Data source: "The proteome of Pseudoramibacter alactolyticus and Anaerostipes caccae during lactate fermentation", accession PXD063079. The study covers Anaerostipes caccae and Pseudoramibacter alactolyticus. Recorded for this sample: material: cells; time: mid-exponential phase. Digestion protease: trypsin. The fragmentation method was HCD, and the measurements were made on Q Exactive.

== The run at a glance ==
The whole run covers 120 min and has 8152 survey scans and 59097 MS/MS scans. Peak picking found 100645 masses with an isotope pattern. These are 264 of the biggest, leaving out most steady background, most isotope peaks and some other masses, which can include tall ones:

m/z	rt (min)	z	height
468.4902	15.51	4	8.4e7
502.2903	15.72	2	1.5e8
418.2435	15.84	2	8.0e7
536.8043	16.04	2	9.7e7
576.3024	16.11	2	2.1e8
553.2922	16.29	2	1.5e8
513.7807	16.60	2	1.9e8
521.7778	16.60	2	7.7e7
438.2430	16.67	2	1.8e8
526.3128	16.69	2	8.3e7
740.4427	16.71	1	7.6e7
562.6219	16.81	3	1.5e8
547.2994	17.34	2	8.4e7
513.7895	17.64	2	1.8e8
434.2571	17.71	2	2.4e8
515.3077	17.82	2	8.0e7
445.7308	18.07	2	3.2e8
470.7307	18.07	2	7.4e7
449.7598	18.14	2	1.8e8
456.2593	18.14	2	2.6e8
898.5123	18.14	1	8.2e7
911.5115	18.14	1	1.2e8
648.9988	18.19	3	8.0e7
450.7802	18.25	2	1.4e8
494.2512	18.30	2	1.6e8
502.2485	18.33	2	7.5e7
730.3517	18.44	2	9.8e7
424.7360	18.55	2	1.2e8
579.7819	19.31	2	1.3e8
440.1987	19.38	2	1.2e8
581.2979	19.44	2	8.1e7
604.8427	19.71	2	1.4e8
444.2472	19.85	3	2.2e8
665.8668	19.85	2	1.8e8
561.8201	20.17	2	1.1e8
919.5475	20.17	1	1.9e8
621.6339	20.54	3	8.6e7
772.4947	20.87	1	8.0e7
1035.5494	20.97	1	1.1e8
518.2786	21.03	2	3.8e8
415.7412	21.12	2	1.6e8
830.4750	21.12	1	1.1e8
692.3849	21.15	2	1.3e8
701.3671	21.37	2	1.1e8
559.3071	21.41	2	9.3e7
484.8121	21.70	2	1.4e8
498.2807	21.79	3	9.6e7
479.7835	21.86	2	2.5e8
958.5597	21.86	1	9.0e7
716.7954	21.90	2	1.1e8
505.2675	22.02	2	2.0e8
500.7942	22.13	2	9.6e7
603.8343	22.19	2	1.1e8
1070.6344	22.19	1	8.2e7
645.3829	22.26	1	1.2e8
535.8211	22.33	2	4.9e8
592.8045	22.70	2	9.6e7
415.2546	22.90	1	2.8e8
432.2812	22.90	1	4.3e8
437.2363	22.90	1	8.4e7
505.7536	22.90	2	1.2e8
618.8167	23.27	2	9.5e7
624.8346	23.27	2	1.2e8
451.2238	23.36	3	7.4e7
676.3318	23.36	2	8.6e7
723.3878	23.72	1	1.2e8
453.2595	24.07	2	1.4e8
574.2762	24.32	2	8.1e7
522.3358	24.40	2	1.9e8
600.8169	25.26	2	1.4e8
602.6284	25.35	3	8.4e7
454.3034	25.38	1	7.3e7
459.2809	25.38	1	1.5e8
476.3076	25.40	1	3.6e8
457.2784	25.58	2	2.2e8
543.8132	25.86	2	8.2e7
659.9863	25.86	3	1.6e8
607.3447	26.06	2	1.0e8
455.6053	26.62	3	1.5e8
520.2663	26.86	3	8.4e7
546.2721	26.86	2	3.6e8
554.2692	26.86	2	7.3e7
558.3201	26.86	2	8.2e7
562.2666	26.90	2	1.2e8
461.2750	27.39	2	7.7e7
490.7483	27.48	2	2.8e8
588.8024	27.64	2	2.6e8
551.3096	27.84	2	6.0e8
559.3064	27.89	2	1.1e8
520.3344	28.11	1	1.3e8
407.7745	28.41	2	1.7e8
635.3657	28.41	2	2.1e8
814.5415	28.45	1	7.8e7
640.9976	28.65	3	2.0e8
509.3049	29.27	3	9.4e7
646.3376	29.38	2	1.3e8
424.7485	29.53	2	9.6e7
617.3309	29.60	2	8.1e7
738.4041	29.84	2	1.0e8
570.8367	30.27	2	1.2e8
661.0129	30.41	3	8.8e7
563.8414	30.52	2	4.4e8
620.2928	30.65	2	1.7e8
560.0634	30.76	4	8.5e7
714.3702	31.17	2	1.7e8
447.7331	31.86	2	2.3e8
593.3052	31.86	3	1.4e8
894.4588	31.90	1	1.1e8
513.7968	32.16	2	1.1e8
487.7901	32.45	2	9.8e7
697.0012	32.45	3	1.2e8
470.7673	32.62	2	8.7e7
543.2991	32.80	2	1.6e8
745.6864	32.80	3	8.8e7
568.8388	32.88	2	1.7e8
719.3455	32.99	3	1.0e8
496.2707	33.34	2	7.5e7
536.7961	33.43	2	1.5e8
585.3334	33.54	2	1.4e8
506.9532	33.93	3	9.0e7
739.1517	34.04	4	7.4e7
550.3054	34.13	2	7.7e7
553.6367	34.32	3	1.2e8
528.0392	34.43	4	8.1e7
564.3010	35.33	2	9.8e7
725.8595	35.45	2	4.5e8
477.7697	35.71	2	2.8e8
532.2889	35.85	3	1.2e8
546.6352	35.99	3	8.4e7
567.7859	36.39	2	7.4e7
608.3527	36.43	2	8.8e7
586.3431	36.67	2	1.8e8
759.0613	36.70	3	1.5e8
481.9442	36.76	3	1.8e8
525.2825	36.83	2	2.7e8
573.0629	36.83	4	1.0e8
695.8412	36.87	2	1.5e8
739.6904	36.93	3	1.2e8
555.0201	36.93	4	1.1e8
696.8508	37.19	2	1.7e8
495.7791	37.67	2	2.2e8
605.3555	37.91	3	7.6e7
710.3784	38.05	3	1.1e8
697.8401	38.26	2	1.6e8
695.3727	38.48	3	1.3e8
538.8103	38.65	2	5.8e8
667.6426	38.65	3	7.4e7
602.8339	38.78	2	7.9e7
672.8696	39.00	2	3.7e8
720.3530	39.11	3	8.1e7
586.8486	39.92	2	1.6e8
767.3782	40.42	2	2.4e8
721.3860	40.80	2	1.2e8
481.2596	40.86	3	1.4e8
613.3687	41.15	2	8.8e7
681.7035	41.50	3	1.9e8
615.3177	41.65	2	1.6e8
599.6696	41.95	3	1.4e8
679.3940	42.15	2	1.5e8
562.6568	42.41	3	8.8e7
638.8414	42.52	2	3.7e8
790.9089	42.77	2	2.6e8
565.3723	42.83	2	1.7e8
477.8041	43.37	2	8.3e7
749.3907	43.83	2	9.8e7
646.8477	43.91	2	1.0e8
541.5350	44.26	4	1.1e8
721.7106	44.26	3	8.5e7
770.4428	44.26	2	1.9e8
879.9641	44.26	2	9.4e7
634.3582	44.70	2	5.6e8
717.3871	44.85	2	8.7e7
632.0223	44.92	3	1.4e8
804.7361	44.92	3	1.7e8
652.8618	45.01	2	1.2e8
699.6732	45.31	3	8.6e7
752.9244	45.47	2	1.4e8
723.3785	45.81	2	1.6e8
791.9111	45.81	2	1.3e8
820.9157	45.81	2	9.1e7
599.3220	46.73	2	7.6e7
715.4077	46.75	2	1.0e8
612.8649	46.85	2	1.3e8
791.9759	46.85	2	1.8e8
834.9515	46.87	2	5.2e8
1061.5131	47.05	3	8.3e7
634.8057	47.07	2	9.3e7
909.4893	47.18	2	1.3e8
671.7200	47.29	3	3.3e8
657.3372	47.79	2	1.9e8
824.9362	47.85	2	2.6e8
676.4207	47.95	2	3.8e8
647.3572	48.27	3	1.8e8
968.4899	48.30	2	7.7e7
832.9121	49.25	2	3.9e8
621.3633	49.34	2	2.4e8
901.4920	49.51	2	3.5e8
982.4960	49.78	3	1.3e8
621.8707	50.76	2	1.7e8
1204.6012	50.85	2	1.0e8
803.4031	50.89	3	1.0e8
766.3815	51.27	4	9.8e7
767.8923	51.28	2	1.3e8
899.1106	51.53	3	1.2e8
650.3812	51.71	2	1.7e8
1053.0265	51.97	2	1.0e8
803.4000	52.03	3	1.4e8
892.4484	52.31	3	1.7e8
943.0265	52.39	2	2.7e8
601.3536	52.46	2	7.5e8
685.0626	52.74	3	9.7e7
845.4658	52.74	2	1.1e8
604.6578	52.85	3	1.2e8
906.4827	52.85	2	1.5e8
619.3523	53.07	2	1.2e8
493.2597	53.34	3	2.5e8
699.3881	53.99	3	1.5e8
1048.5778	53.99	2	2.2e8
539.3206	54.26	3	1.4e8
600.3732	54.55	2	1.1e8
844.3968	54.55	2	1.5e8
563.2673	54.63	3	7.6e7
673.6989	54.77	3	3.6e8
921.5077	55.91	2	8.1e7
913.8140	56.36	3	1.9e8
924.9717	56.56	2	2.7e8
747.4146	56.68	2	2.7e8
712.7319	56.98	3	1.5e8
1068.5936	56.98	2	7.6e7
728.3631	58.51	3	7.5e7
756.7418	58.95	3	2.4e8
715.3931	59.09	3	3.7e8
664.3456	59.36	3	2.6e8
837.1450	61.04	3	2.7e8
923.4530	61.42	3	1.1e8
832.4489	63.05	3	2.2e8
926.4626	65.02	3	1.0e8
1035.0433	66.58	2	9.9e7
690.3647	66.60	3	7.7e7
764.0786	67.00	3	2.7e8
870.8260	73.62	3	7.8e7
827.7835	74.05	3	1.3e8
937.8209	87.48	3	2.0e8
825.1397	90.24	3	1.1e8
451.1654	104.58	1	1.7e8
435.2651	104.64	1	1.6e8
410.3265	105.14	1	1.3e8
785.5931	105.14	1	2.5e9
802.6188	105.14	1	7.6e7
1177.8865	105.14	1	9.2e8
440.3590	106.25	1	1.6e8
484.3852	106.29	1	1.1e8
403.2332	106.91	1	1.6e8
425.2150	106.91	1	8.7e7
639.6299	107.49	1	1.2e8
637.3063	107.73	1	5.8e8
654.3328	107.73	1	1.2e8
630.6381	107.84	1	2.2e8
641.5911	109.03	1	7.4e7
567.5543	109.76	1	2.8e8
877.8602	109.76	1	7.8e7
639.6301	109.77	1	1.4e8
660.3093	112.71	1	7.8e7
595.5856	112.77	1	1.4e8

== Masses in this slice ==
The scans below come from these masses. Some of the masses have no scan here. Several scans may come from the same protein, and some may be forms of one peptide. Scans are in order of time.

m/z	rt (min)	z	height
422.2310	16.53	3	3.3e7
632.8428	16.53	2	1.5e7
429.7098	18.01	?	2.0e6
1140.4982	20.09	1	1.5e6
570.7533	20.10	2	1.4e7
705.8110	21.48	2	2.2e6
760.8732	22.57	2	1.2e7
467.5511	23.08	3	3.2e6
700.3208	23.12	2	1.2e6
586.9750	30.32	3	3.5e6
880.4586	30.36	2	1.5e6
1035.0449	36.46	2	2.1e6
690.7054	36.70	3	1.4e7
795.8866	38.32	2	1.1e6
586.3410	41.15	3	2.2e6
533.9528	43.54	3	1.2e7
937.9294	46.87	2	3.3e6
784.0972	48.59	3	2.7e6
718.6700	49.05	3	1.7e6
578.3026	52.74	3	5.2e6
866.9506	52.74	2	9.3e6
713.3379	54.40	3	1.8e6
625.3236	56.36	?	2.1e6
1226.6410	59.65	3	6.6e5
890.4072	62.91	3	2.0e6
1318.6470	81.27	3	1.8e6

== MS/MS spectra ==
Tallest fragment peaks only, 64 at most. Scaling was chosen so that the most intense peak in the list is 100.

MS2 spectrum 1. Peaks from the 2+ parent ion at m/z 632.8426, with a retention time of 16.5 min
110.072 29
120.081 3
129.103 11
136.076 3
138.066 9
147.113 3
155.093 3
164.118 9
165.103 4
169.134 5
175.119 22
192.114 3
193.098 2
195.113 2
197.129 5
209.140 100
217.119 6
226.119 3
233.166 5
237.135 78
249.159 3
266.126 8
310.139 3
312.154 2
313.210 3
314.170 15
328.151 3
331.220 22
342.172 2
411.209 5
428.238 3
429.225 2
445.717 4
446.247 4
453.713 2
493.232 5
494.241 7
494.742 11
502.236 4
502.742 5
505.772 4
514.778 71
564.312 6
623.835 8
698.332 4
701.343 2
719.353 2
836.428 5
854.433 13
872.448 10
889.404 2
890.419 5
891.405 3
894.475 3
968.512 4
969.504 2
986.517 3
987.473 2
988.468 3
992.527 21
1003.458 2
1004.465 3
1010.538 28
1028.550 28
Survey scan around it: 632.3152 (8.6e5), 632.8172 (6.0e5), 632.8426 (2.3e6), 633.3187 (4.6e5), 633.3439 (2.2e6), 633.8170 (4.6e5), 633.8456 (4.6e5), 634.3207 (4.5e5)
What each peak is:
- imm(H), 110.072
- internal VP-CO, 169.134
- y1+, 175.119
- internal VP, 197.129
- a2+, 209.140
- b2+, 237.135
- y2-H2O+, 313.210
- y2+, 331.220
- y3-H2O+, 428.238
- y3-NH3+, 429.225
- y3+, 446.247
- y9-H2O++, 505.772
- y9++, 514.778
- y10++, 564.312
- prec-H2O++, 623.835
- y9-H2O+, 1010.538
- y9+, 1028.550
Top hit: HVPVISADDRR, almost certain, 99%

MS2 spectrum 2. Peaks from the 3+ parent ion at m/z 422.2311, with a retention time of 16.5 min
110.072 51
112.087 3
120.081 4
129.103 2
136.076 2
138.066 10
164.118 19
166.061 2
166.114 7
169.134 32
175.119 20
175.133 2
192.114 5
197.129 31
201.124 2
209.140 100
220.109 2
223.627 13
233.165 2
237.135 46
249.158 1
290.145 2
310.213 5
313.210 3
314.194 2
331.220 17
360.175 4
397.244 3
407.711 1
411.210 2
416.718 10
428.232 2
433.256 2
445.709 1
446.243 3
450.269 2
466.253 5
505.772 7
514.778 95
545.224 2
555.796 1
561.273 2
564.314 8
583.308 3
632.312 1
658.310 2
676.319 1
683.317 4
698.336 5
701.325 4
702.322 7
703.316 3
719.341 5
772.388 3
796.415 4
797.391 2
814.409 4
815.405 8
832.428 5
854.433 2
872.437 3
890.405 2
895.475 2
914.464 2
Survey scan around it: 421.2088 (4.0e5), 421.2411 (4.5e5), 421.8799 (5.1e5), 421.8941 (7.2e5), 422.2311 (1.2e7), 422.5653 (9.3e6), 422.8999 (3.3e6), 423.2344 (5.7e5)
Same neutral mass as scan 1, at another charge and at about the same time. Shared peaks include scan 1's b2+, y1+, y2+, y3+, y9++ and y10++.
What each peak is:
- imm(H), 110.072
- imm(R-NH3), 112.087
- y2++, 166.114
- internal VP-CO, 169.134
- y1+, 175.119
- internal VP, 197.129
- internal IS, 201.124
- a2+, 209.140
- y3++, 223.627
- b2+, 237.135
- internal PVI, 310.213
- y2-H2O+, 313.210
- y2-NH3+, 314.194
- y2+, 331.220
- y6++, 360.175
- internal PVIS, 397.244
- y7-H2O++, 407.711
- y7++, 416.718
- b4+, 433.256
- y3+, 446.243
- y8++, 466.253
- y9-H2O++, 505.772
- y9++, 514.778
- y10-NH3++, 555.796
- y4+, 561.273
- y10++, 564.314
- internal PVISAD, 583.308
- y5+, 632.312
- y6-NH3+, 702.322
- y6+, 719.341
- y7-H2O+, 814.409
- y7-NH3+, 815.405
- y7+, 832.428
- y8-NH3+, 914.464
Top hit: HVPVISADDRR, almost certain, 99%

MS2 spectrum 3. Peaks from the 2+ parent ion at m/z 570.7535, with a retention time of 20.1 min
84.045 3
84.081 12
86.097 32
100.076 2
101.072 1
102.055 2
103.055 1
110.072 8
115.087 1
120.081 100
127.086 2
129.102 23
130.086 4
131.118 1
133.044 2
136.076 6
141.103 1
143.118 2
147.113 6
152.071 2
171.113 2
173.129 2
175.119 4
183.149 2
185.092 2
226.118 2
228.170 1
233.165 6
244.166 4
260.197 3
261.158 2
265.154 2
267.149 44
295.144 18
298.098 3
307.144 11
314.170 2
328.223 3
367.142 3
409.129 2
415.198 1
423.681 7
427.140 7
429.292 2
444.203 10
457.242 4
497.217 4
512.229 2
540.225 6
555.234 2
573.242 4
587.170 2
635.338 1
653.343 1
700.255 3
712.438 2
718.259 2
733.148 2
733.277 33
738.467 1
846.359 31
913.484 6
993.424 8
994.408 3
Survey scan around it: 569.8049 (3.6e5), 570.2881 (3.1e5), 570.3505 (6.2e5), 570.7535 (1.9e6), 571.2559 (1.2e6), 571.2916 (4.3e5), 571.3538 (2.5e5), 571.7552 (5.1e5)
What each peak is:
- imm(E-H2O), 84.045
- imm(K-NH3), 84.081
- imm(L/I), 86.097
- imm(E), 102.055
- imm(H), 110.072
- imm(F), 120.081
- y1-H2O+, 129.102
- y1-NH3+, 130.086
- imm(C(cam)), 133.044
- y1+, 147.113
- internal FI-CO, 233.165
- internal FI, 261.158
- a2+, 267.149
- b2+, 295.144
- internal HC[Carbamidomethyl], 298.098
- y2+, 307.144
- y5++, 367.142
- internal C[Carbamidomethyl]EH-H2O, 409.129
- y6++, 423.681
- internal C[Carbamidomethyl]EH, 427.140
- y3+, 444.203
- y7++, 497.217
- internal IC[Carbamidomethyl]EH, 540.225
- y4-H2O+, 555.234
- y4+, 573.242
- internal C[Carbamidomethyl]EHC[Carbamidomethyl], 587.170
- y5+, 733.277
- y6+, 846.359
- y7+, 993.424
Top hit: FFIC[Carbamidomethyl]EHC[Carbamidomethyl]K, almost certain, 99%

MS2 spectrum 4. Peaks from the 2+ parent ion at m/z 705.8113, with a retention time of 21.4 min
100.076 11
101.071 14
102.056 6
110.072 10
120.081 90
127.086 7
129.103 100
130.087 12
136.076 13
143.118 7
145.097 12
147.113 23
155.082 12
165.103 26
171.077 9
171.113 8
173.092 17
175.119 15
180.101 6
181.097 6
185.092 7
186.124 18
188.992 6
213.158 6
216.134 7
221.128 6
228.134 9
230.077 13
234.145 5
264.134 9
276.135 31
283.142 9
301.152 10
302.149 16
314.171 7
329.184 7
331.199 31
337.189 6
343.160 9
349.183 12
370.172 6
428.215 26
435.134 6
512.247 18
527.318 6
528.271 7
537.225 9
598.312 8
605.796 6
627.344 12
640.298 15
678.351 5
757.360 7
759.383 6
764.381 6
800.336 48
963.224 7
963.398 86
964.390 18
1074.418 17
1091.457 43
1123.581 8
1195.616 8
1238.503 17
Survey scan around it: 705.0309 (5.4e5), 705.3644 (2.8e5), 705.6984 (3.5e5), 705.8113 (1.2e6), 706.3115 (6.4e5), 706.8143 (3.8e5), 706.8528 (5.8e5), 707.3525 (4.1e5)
What each peak is:
- imm(Q), 101.071
- imm(F), 120.081
- imm(Y), 136.076
- a2+, 145.097
- b2-H2O+, 155.082
- b2+, 173.092
- y1+, 175.119
- internal FQ, 276.135
- b3-H2O+, 302.149
- y3+, 349.183
- y4+, 512.247
- y8-H2O++, 537.225
- y6+, 800.336
- y7+, 963.398
- y8+, 1091.457
Top hit: ATFQYC[Carbamidomethyl]QYSSR, almost certain, 99%

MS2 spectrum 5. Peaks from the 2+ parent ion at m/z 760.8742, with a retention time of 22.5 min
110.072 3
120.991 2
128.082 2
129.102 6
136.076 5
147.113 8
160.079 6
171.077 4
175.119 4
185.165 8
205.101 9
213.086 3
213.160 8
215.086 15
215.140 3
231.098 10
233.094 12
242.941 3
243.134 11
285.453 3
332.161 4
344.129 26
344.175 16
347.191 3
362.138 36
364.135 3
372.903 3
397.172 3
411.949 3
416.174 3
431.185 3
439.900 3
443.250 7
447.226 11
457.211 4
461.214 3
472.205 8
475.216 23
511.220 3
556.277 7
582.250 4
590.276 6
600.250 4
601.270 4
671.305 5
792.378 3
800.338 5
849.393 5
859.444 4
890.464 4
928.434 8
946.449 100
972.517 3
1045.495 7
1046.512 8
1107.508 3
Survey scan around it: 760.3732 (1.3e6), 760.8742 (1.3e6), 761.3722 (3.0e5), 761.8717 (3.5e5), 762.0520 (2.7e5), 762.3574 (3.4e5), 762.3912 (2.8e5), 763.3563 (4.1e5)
What each peak is:
- y1-H2O+, 129.102
- y1+, 147.113
- internal LV-CO, 185.165
- a2+, 205.101
- internal TE-H2O, 213.086
- internal LV, 213.160
- b2-H2O+, 215.086
- internal EL-CO, 215.140
- internal TE, 231.098
- b2+, 233.094
- internal EL, 243.134
- b3-H2O+, 344.129
- y3+, 347.191
- b3+, 362.138
- internal TELV, 443.250
- a4+, 447.226
- b4-H2O+, 457.211
- internal PGTTD, 472.205
- b4+, 475.216
- b5-H2O+, 556.277
- y6+, 590.276
- y8+, 792.378
- y9+, 849.393
- y10-H2O+, 928.434
- y10+, 946.449
- b10+, 1045.495
Top hit: MTELVPGTTDGAAEK via the M+1 peak, almost certain, 99%

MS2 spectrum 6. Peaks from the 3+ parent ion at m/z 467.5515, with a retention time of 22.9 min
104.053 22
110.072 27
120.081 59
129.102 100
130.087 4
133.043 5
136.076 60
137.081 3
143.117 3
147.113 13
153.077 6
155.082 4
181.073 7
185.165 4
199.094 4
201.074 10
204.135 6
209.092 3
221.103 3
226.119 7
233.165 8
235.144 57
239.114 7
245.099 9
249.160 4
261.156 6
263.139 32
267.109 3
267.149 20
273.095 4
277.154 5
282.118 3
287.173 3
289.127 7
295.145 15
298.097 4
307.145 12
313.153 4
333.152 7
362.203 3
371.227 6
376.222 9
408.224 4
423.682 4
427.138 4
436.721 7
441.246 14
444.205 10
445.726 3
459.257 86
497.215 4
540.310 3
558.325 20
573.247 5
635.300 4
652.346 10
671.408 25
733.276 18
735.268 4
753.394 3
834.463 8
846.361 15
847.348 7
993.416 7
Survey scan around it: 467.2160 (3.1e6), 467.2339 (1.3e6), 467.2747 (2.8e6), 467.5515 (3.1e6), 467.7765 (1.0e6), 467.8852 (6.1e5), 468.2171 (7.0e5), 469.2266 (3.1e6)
What each peak is:
- imm(M), 104.053
- imm(H), 110.072
- imm(F), 120.081
- y1-H2O+, 129.102
- y1-NH3+, 130.087
- imm(C(cam)), 133.043
- y1+, 147.113
- y2+, 307.145
- y6++, 423.682
- internal C[Carbamidomethyl]EH, 427.138
- y3+, 444.205
- y7++, 497.215
- y4+, 573.247
- y5+, 733.276
- y6+, 846.361
- y7+, 993.416
Top hit: MKFFIC[Carbamidomethyl]EHC[Carbamidomethyl]K via the M+1 peak, almost certain, 98%

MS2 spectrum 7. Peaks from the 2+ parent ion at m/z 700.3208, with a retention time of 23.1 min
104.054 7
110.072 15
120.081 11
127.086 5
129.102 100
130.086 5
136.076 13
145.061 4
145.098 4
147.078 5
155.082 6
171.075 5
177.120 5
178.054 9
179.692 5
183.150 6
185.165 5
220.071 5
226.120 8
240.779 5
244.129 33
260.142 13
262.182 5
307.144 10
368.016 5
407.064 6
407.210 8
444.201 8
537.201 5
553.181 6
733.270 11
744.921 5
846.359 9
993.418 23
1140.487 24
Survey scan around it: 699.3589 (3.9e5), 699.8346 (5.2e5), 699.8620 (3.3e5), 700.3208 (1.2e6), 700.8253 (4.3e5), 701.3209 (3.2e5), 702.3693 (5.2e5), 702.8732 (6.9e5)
Relative to scan 3, the neutral mass is about 259.13 Da heavier. The peaks in common include scan 3's y2+, y3+, y5+, y6+ and y7+.
What each peak is:
- imm(M), 104.054
- imm(H), 110.072
- imm(F), 120.081
- y1-H2O+, 129.102
- y1-NH3+, 130.086
- b2+, 260.142
- y2+, 307.144
- b3+, 407.210
- y3+, 444.201
- y5+, 733.270
- y6+, 846.359
- y7+, 993.418
- y8+, 1140.487
Top hit: MKFFIC[Carbamidomethyl]EHC[Carbamidomethyl]K, almost certain, 99%

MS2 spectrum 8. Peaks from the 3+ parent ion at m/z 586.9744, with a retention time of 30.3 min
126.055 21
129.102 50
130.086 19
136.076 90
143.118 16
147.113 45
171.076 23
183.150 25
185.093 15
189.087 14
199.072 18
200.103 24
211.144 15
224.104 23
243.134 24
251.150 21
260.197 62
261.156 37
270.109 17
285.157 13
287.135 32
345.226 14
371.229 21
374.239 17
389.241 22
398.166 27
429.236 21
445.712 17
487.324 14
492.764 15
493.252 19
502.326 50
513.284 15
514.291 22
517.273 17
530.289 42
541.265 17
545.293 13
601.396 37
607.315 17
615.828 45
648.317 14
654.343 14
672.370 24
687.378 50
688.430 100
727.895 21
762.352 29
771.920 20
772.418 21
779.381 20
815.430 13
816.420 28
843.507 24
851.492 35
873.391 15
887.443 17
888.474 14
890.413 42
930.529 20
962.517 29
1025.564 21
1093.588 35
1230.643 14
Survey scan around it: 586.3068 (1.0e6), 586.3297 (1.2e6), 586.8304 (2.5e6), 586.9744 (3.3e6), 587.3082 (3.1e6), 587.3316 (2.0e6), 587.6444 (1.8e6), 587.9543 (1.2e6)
What each peak is:
- y1-H2O+, 129.102
- y1-NH3+, 130.086
- imm(Y), 136.076
- y1+, 147.113
- a2+, 189.087
- b2-H2O+, 199.072
- internal AQ, 200.103
- internal LE, 243.134
- internal IH, 251.150
- y2+, 260.197
- b3-H2O+, 270.109
- internal SAQ, 287.135
- y3-H2O+, 371.229
- y3+, 389.241
- b4-H2O+, 398.166
- internal SVLE, 429.236
- b8-H2O++, 445.712
- internal QIHN, 493.252
- y4+, 502.326
- y5+, 601.396
- y10-NH3++, 607.315
- y10++, 615.828
- b6-H2O+, 648.317
- y11++, 672.370
- y6+, 688.430
- y12-NH3++, 727.895
- b7-H2O+, 762.352
- y13++, 771.920
- y13++ iso1, 772.418
- y14++, 815.430
- y7+, 851.492
- b8-H2O+, 890.413
- y8-NH3+, 962.517
- y9+, 1093.588
- y10+, 1230.643
Top hit: ESAQIHNQYSVLELK, almost certain, 99%

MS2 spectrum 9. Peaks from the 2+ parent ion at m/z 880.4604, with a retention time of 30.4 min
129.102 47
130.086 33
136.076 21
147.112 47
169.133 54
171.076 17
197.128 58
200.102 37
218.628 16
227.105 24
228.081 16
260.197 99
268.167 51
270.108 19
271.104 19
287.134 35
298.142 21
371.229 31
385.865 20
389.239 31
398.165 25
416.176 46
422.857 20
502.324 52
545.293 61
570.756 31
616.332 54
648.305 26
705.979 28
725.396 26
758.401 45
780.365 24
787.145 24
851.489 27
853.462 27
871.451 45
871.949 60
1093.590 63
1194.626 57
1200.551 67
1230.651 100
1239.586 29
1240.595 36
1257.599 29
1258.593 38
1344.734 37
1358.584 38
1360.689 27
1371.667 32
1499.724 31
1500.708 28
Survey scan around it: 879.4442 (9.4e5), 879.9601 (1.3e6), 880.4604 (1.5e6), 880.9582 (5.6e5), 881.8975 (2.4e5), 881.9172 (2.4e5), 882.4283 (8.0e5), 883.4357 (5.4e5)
What each peak is:
- y1-H2O+, 129.102
- y1-NH3+, 130.086
- imm(Y), 136.076
- y1+, 147.112
- internal AQ, 200.102
- y2+, 260.197
- b3-H2O+, 270.108
- internal SAQ, 287.134
- y3-H2O+, 371.229
- y3+, 389.239
- b4-H2O+, 398.165
- b4+, 416.176
- y4+, 502.324
- b10-H2O++, 570.756
- b6-H2O+, 648.305
- b7+, 780.365
- y7+, 851.489
- prec-NH3++, 871.451
- prec-NH3++ iso1, 871.949
- y9+, 1093.590
- y10+, 1230.651
- b11-H2O+, 1239.586
- b11-H2O+ iso1, 1240.595
- b11+, 1257.599
- b11+ iso1, 1258.593
- b13+, 1499.724
Top hit: ESAQIHNQYSVLELK via the M+1 peak, almost certain, 99%

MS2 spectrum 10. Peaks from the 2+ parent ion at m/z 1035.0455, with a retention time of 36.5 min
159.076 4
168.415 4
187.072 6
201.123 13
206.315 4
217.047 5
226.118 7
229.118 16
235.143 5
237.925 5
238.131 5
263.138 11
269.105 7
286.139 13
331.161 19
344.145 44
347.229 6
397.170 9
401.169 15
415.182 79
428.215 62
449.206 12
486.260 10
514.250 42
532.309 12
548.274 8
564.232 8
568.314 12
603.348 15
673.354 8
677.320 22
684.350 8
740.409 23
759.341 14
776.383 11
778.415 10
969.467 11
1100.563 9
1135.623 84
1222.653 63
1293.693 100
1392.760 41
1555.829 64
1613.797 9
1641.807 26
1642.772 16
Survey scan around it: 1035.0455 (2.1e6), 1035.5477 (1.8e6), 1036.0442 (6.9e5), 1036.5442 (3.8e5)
What each peak is:
- internal AS, 159.076
- internal DA, 187.072
- a2+, 201.123
- b2+, 229.118
- internal VY-CO, 235.143
- internal VY, 263.138
- internal DAV, 286.139
- b3+, 344.145
- y3+, 347.229
- b4-H2O+, 397.170
- b4+, 415.182
- internal DAVY, 449.206
- b5+, 514.250
- y5+, 532.309
- y11++, 568.314
- y6+, 603.348
- b6+, 677.320
- y7+, 740.409
- b7+, 776.383
- y15++, 778.415
- y11+, 1135.623
- y12+, 1222.653
- y13+, 1293.693
- y14+, 1392.760
- y15+, 1555.829
Top hit: DIDAVYVASPNALHAGQSIK, highly likely, 90%

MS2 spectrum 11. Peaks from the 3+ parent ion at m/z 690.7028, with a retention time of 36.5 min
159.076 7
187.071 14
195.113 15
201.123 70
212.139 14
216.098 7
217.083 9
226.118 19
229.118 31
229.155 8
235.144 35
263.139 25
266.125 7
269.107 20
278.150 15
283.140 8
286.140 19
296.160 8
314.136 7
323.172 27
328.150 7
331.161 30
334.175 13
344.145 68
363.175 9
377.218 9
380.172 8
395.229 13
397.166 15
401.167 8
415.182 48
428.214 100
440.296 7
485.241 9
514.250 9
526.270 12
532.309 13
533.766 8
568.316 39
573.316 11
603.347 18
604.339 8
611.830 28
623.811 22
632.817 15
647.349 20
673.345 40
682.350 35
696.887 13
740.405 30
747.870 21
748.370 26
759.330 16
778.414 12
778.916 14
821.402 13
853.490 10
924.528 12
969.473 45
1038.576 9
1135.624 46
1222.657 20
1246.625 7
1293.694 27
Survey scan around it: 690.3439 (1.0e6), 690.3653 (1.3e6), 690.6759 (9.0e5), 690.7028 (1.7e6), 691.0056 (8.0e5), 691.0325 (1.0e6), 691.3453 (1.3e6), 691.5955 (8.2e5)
What each peak is:
- internal AS, 159.076
- internal DA, 187.071
- a2+, 201.123
- internal QS, 216.098
- b2+, 229.118
- internal VY-CO, 235.144
- internal VY, 263.139
- internal HAG, 266.125
- internal PNA, 283.140
- internal DAV, 286.140
- internal AVY, 334.175
- b3+, 344.145
- b4+, 415.182
- b5+, 514.250
- y5+, 532.309
- y11++, 568.316
- y6+, 603.347
- y12++, 611.830
- y13++, 647.349
- y14++, 696.887
- y7+, 740.405
- y15++, 778.414
- y15++ iso1, 778.916
- y8+, 853.490
- y9+, 924.528
- y10+, 1038.576
- y11+, 1135.624
- y12+, 1222.657
- y13+, 1293.694
Top hit: DIDAVYVASPNALHAGQSIK via the M+1 peak, highly likely, 90%

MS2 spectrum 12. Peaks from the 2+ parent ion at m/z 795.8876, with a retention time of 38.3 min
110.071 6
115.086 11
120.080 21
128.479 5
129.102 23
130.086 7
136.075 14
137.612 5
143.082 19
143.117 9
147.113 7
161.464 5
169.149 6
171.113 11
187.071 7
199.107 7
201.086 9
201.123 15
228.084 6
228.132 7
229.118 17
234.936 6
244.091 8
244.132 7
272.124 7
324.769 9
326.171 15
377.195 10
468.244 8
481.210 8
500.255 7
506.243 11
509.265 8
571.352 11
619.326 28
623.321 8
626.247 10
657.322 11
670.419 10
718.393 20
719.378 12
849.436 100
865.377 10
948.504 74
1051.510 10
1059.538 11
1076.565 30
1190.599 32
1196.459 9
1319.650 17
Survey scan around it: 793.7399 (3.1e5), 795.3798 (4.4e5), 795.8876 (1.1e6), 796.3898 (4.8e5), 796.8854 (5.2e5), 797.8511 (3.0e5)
What each peak is:
- a2+, 115.086
- b2+, 143.082
- internal AE, 201.086
- internal EN, 244.091
- a3+, 244.132
- b3+, 272.124
- y3+, 377.195
- y4+, 506.243
- y5+, 619.326
- b6-NH3+, 626.247
- y6+, 718.393
- y7+, 849.436
- y8+, 948.504
- y9-NH3+, 1059.538
- y9+, 1076.565
- y10+, 1190.599
- y11+, 1319.650
Top hit: AAEENQVMVIEAMR, almost certain, 99%

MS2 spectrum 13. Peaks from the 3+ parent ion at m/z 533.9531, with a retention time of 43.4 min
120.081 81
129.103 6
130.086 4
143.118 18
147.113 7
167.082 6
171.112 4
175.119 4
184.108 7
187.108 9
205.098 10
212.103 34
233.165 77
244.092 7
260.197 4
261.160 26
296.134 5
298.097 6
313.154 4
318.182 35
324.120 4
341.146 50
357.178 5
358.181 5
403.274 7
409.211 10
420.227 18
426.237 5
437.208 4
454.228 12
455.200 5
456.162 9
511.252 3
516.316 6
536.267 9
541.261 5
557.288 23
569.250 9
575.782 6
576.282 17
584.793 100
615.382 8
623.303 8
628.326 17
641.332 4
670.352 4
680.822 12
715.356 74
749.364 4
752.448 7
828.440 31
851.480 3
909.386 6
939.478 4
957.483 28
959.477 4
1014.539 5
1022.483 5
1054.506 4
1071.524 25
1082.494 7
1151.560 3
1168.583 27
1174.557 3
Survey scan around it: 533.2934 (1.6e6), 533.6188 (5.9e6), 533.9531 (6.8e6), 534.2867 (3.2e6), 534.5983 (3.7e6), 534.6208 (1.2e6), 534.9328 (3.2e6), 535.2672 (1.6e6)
What each peak is:
- imm(F), 120.081
- y1-H2O+, 129.103
- y1-NH3+, 130.086
- internal GL-CO, 143.118
- y1+, 147.113
- internal GL, 171.112
- internal PN-CO, 184.108
- internal FG, 205.098
- internal PN, 212.103
- a2+, 233.165
- internal NE, 244.092
- y2+, 260.197
- b2+, 261.160
- internal SAH, 296.134
- internal HC[Carbamidomethyl], 298.097
- b3+, 318.182
- internal PNE, 341.146
- internal NEI, 357.178
- y6++, 358.181
- y3+, 420.227
- internal LPNE, 454.228
- y9++, 536.267
- internal PNEIS, 541.261
- y4+, 557.288
- y10-NH3++, 576.282
- y10++, 584.793
- y5+, 628.326
- y11++, 641.332
- y6+, 715.356
- y7+, 828.440
- y8-H2O+, 939.478
- y8+, 957.483
- y9-NH3+, 1054.506
- y9+, 1071.524
- y10-NH3+, 1151.560
- y10+, 1168.583
Top hit: LFGLPNEISAHC[Carbamidomethyl]LK via the M+1 peak, almost certain, 99%

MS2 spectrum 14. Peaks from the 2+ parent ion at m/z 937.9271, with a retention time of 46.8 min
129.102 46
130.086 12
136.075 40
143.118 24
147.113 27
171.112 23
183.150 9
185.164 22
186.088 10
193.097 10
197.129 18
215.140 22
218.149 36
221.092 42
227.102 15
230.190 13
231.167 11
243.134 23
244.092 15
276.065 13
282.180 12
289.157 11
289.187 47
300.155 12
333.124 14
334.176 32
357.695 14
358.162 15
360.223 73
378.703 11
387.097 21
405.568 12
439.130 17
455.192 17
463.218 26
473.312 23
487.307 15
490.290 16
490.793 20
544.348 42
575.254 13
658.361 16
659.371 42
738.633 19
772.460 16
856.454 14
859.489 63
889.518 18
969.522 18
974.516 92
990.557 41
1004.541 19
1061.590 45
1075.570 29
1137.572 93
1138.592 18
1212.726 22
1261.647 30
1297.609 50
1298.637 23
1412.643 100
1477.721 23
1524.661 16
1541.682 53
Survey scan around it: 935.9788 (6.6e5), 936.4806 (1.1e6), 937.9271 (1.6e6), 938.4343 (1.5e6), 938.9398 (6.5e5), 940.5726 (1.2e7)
What each peak is:
- y1-H2O+, 129.102
- y1-NH3+, 130.086
- imm(Y), 136.075
- internal GI-CO, 143.118
- y1+, 147.113
- internal GI, 171.112
- a2+, 193.097
- internal IE-CO, 215.140
- y2+, 218.149
- b2+, 221.092
- internal IE, 243.134
- internal DC[Carbamidomethyl], 276.065
- y3+, 289.187
- internal GIE, 300.155
- b3+, 334.176
- internal IED, 358.162
- y4+, 360.223
- internal DC[Carbamidomethyl]Y, 439.130
- b4+, 463.218
- y5+, 473.312
- y6+, 544.348
- y7+, 659.371
- y8+, 772.460
- y9+, 859.489
- y10+, 974.516
- y11+, 1137.572
- y12+, 1297.609
- y13+, 1412.643
- y14-NH3+, 1524.661
- y14+, 1541.682
Top hit: YGIEDC[Carbamidomethyl]YDSLDALAAAK, almost certain, 99%

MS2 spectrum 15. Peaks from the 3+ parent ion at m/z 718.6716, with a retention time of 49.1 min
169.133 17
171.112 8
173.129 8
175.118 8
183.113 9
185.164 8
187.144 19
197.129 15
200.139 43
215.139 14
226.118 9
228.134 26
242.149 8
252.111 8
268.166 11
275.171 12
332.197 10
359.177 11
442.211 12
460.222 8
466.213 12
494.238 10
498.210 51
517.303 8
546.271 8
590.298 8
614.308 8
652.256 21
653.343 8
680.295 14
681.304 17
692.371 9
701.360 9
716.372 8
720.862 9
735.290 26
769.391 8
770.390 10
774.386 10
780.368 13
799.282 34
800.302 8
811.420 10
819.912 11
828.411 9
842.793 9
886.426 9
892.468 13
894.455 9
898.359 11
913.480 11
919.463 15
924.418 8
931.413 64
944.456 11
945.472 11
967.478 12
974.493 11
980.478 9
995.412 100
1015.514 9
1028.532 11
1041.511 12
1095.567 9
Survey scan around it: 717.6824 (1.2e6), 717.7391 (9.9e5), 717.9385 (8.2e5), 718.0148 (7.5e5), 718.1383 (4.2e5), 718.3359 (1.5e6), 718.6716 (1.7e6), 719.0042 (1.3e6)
What each peak is:
- a2+, 200.139
- b2+, 228.134
- y2+, 275.171
- y3+, 332.197
- b3+, 359.177
- b4-H2O+, 442.211
- b4+, 460.222
- y8-CH4SO++, 466.213
- y8++, 498.210
- y5+, 652.256
- y6-CH4SO+, 735.290
- y6+, 799.282
- y7+, 898.359
- y8-CH4SO+, 931.413
- y8+, 995.412
- b10-H2O+, 1041.511
Top hit: NIMTLLNDSGVPVM[Oxidation]C[Carbamidomethyl]C[Carbamidomethyl]GQK via the M+1 peak, almost certain, 98%

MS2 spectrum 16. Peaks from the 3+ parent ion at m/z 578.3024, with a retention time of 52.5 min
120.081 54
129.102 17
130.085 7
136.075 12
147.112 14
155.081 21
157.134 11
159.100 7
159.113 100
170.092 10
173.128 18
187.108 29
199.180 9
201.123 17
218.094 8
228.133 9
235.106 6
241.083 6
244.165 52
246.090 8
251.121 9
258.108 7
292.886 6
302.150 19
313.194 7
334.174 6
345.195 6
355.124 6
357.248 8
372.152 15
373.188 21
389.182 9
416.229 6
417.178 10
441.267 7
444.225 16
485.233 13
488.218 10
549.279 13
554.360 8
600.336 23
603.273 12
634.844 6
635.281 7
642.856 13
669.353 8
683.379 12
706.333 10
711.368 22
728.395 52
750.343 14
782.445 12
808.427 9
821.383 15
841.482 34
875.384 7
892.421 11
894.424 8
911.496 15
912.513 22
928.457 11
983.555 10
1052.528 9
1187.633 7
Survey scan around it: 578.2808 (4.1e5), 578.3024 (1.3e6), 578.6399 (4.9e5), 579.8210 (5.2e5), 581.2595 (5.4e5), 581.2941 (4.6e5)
What each peak is:
- imm(F), 120.081
- y1-H2O+, 129.102
- y1-NH3+, 130.085
- y1+, 147.112
- internal PG, 155.081
- a2+, 159.113
- b2+, 187.108
- internal NL, 228.133
- y2+, 244.165
- internal QE, 258.108
- internal PGF, 302.150
- b3+, 334.174
- y3+, 357.248
- internal QEN, 372.152
- internal PGFA, 373.188
- internal FDPG, 417.178
- internal PGFAA, 444.225
- internal IQEN, 485.233
- y5+, 600.336
- b6+, 603.273
- y12++, 642.856
- y6-NH3+, 711.368
- y6+, 728.395
- b7+, 750.343
- b8+, 821.383
- y7+, 841.482
- b9+, 892.421
- y8+, 912.513
- y9+, 983.555
- y11+, 1187.633
Top hit: SVFDPGFAAIQENLPK, almost certain, 99%

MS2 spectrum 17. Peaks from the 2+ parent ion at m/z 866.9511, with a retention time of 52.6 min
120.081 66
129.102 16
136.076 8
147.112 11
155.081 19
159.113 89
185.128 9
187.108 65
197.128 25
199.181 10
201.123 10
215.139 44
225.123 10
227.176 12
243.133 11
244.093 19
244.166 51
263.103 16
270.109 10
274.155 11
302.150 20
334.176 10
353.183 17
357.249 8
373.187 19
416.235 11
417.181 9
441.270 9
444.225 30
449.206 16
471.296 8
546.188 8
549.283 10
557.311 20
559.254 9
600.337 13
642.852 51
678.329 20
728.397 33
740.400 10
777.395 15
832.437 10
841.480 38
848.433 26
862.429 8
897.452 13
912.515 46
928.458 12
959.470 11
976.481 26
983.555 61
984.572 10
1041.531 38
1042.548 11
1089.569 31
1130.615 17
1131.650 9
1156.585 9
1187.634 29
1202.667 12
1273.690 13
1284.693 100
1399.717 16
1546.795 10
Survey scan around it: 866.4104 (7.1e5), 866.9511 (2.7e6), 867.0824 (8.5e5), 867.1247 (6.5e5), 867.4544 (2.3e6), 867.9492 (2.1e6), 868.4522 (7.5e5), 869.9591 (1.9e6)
Same neutral mass as scan 16, at another charge and at about the same time. Shared peaks include that scan's y3+, y5+, y6+, y7+, y8+, y9+, y11+ and y12++.
What each peak is:
- imm(F), 120.081
- y1-H2O+, 129.102
- y1+, 147.112
- internal PG, 155.081
- a2+, 159.113
- internal AI, 185.128
- b2+, 187.108
- internal EN, 244.093
- y2+, 244.166
- internal FD, 263.103
- internal DPG, 270.109
- internal PGF, 302.150
- b3+, 334.176
- y3+, 357.249
- internal PGFA, 373.187
- internal PGFAA, 444.225
- b4+, 449.206
- y4+, 471.296
- y10-NH3++, 557.311
- y5+, 600.337
- y12++, 642.852
- y6+, 728.397
- y7+, 841.480
- y8+, 912.515
- y9+, 983.555
- y10+, 1130.615
- y11+, 1187.634
- y12+, 1284.693
- y13+, 1399.717
- y14+, 1546.795
Top hit: SVFDPGFAAIQENLPK, almost certain, 99%

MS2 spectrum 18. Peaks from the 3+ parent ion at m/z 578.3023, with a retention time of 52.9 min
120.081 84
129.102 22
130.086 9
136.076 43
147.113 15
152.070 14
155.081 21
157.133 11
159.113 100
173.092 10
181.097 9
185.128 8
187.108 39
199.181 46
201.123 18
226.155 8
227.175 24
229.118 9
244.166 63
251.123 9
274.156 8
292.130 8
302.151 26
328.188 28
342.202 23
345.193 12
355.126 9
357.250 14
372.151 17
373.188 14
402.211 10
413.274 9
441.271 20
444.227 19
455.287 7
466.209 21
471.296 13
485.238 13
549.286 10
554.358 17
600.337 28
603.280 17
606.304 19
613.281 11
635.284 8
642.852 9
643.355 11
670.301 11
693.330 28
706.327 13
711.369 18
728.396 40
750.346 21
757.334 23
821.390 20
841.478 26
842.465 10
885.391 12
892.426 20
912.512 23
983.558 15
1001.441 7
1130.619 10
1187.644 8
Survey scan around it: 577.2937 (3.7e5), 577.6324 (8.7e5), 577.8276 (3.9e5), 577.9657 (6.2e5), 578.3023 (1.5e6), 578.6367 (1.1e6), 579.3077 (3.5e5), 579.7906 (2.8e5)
Same precursor as scan 16 and at about the same time. Recurring here: that scan's y3+, y5+, y6+, y7+, y8+, y9+, y11+ and y12++.
What each peak is:
- imm(F), 120.081
- y1-H2O+, 129.102
- y1-NH3+, 130.086
- y1+, 147.113
- internal PG, 155.081
- internal AI-CO, 157.133
- a2+, 159.113
- internal AI, 185.128
- b2+, 187.108
- y2-H2O+, 226.155
- y2+, 244.166
- internal PGF, 302.151
- y3+, 357.250
- internal QEN, 372.151
- internal PGFA, 373.188
- internal PGFAA, 444.227
- y4+, 471.296
- internal IQEN, 485.238
- y5+, 600.337
- b6+, 603.280
- y12++, 642.852
- y12++ iso1, 643.355
- y6-NH3+, 711.369
- y6+, 728.396
- b7+, 750.346
- b8+, 821.390
- y7+, 841.478
- b9+, 892.426
- y8+, 912.512
- y9+, 983.558
- y10+, 1130.619
- y11+, 1187.644
Top hit: SVFDPGFAAIQENLPK, almost certain, 99%

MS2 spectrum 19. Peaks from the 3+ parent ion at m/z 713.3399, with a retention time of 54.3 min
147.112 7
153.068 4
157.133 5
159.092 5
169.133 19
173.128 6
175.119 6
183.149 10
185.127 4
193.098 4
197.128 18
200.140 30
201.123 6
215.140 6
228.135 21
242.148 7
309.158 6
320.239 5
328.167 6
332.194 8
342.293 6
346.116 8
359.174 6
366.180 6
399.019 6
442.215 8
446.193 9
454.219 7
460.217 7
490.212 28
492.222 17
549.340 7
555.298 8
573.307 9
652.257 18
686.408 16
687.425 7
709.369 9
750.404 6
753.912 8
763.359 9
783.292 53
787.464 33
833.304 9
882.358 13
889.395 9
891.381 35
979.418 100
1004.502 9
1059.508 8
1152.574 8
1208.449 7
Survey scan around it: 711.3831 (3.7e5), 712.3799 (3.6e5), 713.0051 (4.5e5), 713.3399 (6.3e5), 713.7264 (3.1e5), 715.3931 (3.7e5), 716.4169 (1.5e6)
What each peak is:
- y1+, 147.112
- internal VP-CO, 169.133
- internal VP, 197.128
- a2+, 200.140
- internal TL, 215.140
- b2+, 228.135
- internal PVM, 328.167
- y3+, 332.194
- internal C[Carbamidomethyl]GQ, 346.116
- b3+, 359.174
- b4-H2O+, 442.215
- b4+, 460.217
- y8++, 490.212
- y4+, 492.222
- b5-H2O+, 555.298
- b5+, 573.307
- y5+, 652.257
- y6+, 783.292
- y7+, 882.358
- y8+, 979.418
- b10+, 1059.508
Top hit: NIMTLLNDSGVPVMC[Carbamidomethyl]C[Carbamidomethyl]GQK via the M+1 peak, almost certain, 99%

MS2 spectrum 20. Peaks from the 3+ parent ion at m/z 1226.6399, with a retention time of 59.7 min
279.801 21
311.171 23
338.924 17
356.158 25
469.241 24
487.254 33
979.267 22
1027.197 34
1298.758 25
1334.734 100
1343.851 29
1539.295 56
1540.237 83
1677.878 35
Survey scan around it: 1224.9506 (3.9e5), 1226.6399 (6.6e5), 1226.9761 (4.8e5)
What each peak is:
- b3-H2O+, 311.171
- b5-H2O+, 469.241
- b5+, 487.254
- y11+, 1334.734
- y27++, 1539.295
- y14+, 1677.878
Top hit: ITNSALPSQIQGEEASM[Oxidation]IITEIPDTTKIEIVYR via the M+1 peak, about even, 50%; ITNSALP[Oxidation]SQIQGEEASMIITEIPDTTKIEIVYR via the M+1 peak, less likely, 5%; other, about even, 45%

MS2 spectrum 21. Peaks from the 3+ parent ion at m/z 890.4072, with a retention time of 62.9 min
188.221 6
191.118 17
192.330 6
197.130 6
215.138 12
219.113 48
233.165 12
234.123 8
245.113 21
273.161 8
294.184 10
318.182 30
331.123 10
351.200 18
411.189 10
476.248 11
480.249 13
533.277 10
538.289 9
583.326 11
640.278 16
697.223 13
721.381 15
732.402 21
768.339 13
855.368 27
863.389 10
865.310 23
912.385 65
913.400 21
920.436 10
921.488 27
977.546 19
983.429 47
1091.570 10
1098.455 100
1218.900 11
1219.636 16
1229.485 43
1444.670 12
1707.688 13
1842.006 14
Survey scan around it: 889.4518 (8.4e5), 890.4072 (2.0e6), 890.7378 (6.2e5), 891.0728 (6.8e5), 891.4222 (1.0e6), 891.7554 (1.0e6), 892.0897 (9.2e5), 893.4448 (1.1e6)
What each peak is:
- a2+, 191.118
- internal IT-H2O, 197.130
- internal IT, 215.138
- b2+, 219.113
- y2+, 294.184
- b3+, 318.182
- internal TDN, 331.123
- y3+, 351.200
- y4+, 480.249
- y5+, 640.278
- y6+, 768.339
- y7+, 855.368
- y8+, 912.385
- y9+, 983.429
- y10+, 1098.455
- y11+, 1229.485
Top hit: FAVIGTNFITDNFMDAGSQC[Carbamidomethyl]EGFK, almost certain, 99%

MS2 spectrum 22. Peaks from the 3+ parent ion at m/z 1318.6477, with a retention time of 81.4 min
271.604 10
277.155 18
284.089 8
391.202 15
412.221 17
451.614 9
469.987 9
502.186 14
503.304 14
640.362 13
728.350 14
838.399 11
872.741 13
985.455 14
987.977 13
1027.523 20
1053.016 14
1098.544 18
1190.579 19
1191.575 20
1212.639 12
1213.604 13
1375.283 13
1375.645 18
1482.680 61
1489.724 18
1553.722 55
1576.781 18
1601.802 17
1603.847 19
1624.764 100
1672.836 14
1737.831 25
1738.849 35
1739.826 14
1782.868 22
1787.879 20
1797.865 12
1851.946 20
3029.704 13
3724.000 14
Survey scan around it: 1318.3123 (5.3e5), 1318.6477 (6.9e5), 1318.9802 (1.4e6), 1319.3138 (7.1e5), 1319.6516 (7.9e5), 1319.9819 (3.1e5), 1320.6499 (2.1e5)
What each peak is:
- b2+, 277.155
- b3+, 391.202
- internal PGEK, 412.221
- y4+, 503.304
- y5+, 640.362
- y8+, 1027.523
- y9+, 1190.579
- b22-H2O++, 1191.575
- b12+, 1375.645
- y11+, 1482.680
- y12+, 1553.722
- b14+, 1601.802
- y13+, 1624.764
- b15+, 1672.836
- y14+, 1737.831
- y14+ iso1, 1738.849
- b16+, 1787.879
Top hit: YLNPGEKPEAEFLLADGEELIAAYEYC[Carbamidomethyl]NLHGLWK via the M+1 peak, highly likely, 90%

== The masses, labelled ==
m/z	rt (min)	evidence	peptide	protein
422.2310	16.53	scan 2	HVPVISADDRR	Superoxide reductase (B0MBH3)
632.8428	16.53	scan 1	HVPVISADDRR	Superoxide reductase (B0MBH3)
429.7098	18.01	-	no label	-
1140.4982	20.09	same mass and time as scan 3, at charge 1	FFIC[Carbamidomethyl]EHC[Carbamidomethyl]K	Superoxide reductase (B0MBH3)
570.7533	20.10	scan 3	FFIC[Carbamidomethyl]EHC[Carbamidomethyl]K	Superoxide reductase (B0MBH3)
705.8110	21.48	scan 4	ATFQYC[Carbamidomethyl]QYSSR	Oxidoreductase, NAD-binding domain protein (B0MDH6)
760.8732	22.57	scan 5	MTELVPGTTDGAAEK via the M+1 peak	Superoxide reductase (B0MBH3)
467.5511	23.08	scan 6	MKFFIC[Carbamidomethyl]EHC[Carbamidomethyl]K via the M+1 peak	Superoxide reductase (B0MBH3)
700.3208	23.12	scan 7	MKFFIC[Carbamidomethyl]EHC[Carbamidomethyl]K	Superoxide reductase (B0MBH3)
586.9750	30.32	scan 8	ESAQIHNQYSVLELK	Oxidoreductase, NAD-binding domain protein (B0MDH6)
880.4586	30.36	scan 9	ESAQIHNQYSVLELK via the M+1 peak	Oxidoreductase, NAD-binding domain protein (B0MDH6)
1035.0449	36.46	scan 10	DIDAVYVASPNALHAGQSIK	Oxidoreductase, NAD-binding domain protein (B0MDH6)
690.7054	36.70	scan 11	DIDAVYVASPNALHAGQSIK via the M+1 peak	Oxidoreductase, NAD-binding domain protein (B0MDH6)
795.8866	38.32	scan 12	AAEENQVMVIEAMR	Oxidoreductase, NAD-binding domain protein (B0MDH6)
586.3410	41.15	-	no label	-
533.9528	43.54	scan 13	LFGLPNEISAHC[Carbamidomethyl]LK via the M+1 peak	Oxidoreductase, NAD-binding domain protein (B0MDH6)
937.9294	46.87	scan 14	YGIEDC[Carbamidomethyl]YDSLDALAAAK	Oxidoreductase, NAD-binding domain protein (B0MDH6)
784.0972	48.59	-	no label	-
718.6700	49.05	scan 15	NIMTLLNDSGVPVM[Oxidation]C[Carbamidomethyl]C[Carbamidomethyl]GQK via the M+1 peak	Superoxide reductase (B0MBH3)
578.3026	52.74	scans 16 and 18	SVFDPGFAAIQENLPK	Oxidoreductase, NAD-binding domain protein (B0MDH6)
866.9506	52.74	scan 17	SVFDPGFAAIQENLPK	Oxidoreductase, NAD-binding domain protein (B0MDH6)
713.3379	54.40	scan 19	NIMTLLNDSGVPVMC[Carbamidomethyl]C[Carbamidomethyl]GQK via the M+1 peak	Superoxide reductase (B0MBH3)
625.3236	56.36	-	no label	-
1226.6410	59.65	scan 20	ITNSALPSQIQGEEASM[Oxidation]IITEIPDTTKIEIVYR via the M+1 peak (uncertain)	Oxidoreductase, NAD-binding domain protein (B0MDH6), if the peptide is right
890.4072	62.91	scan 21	FAVIGTNFITDNFMDAGSQC[Carbamidomethyl]EGFK	Oxidoreductase, NAD-binding domain protein (B0MDH6)
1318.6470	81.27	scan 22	YLNPGEKPEAEFLLADGEELIAAYEYC[Carbamidomethyl]NLHGLWK via the M+1 peak	Superoxide reductase (B0MBH3)

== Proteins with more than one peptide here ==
- Scans 1, 2, 3, 5, 6, 7, 15, 19 and 22: 6 peptides of Superoxide reductase (ANACAC_00994, B0MBH3, Anaerostipes caccae). These scans cover residues 1-55 and 88-121 of its 122 residues.
- Scans 4, 8, 9, 10, 11, 12, 13, 14, 16, 17, 18 and 21: 8 peptides of Oxidoreductase, NAD-binding domain protein (ANACAC_01619, B0MDH6, Anaerostipes caccae). These scans cover residues 4-27, 46-82, 109-138, 145-155, 191-204 and 294-308 of its 325 residues. Scan 20 may belong here too.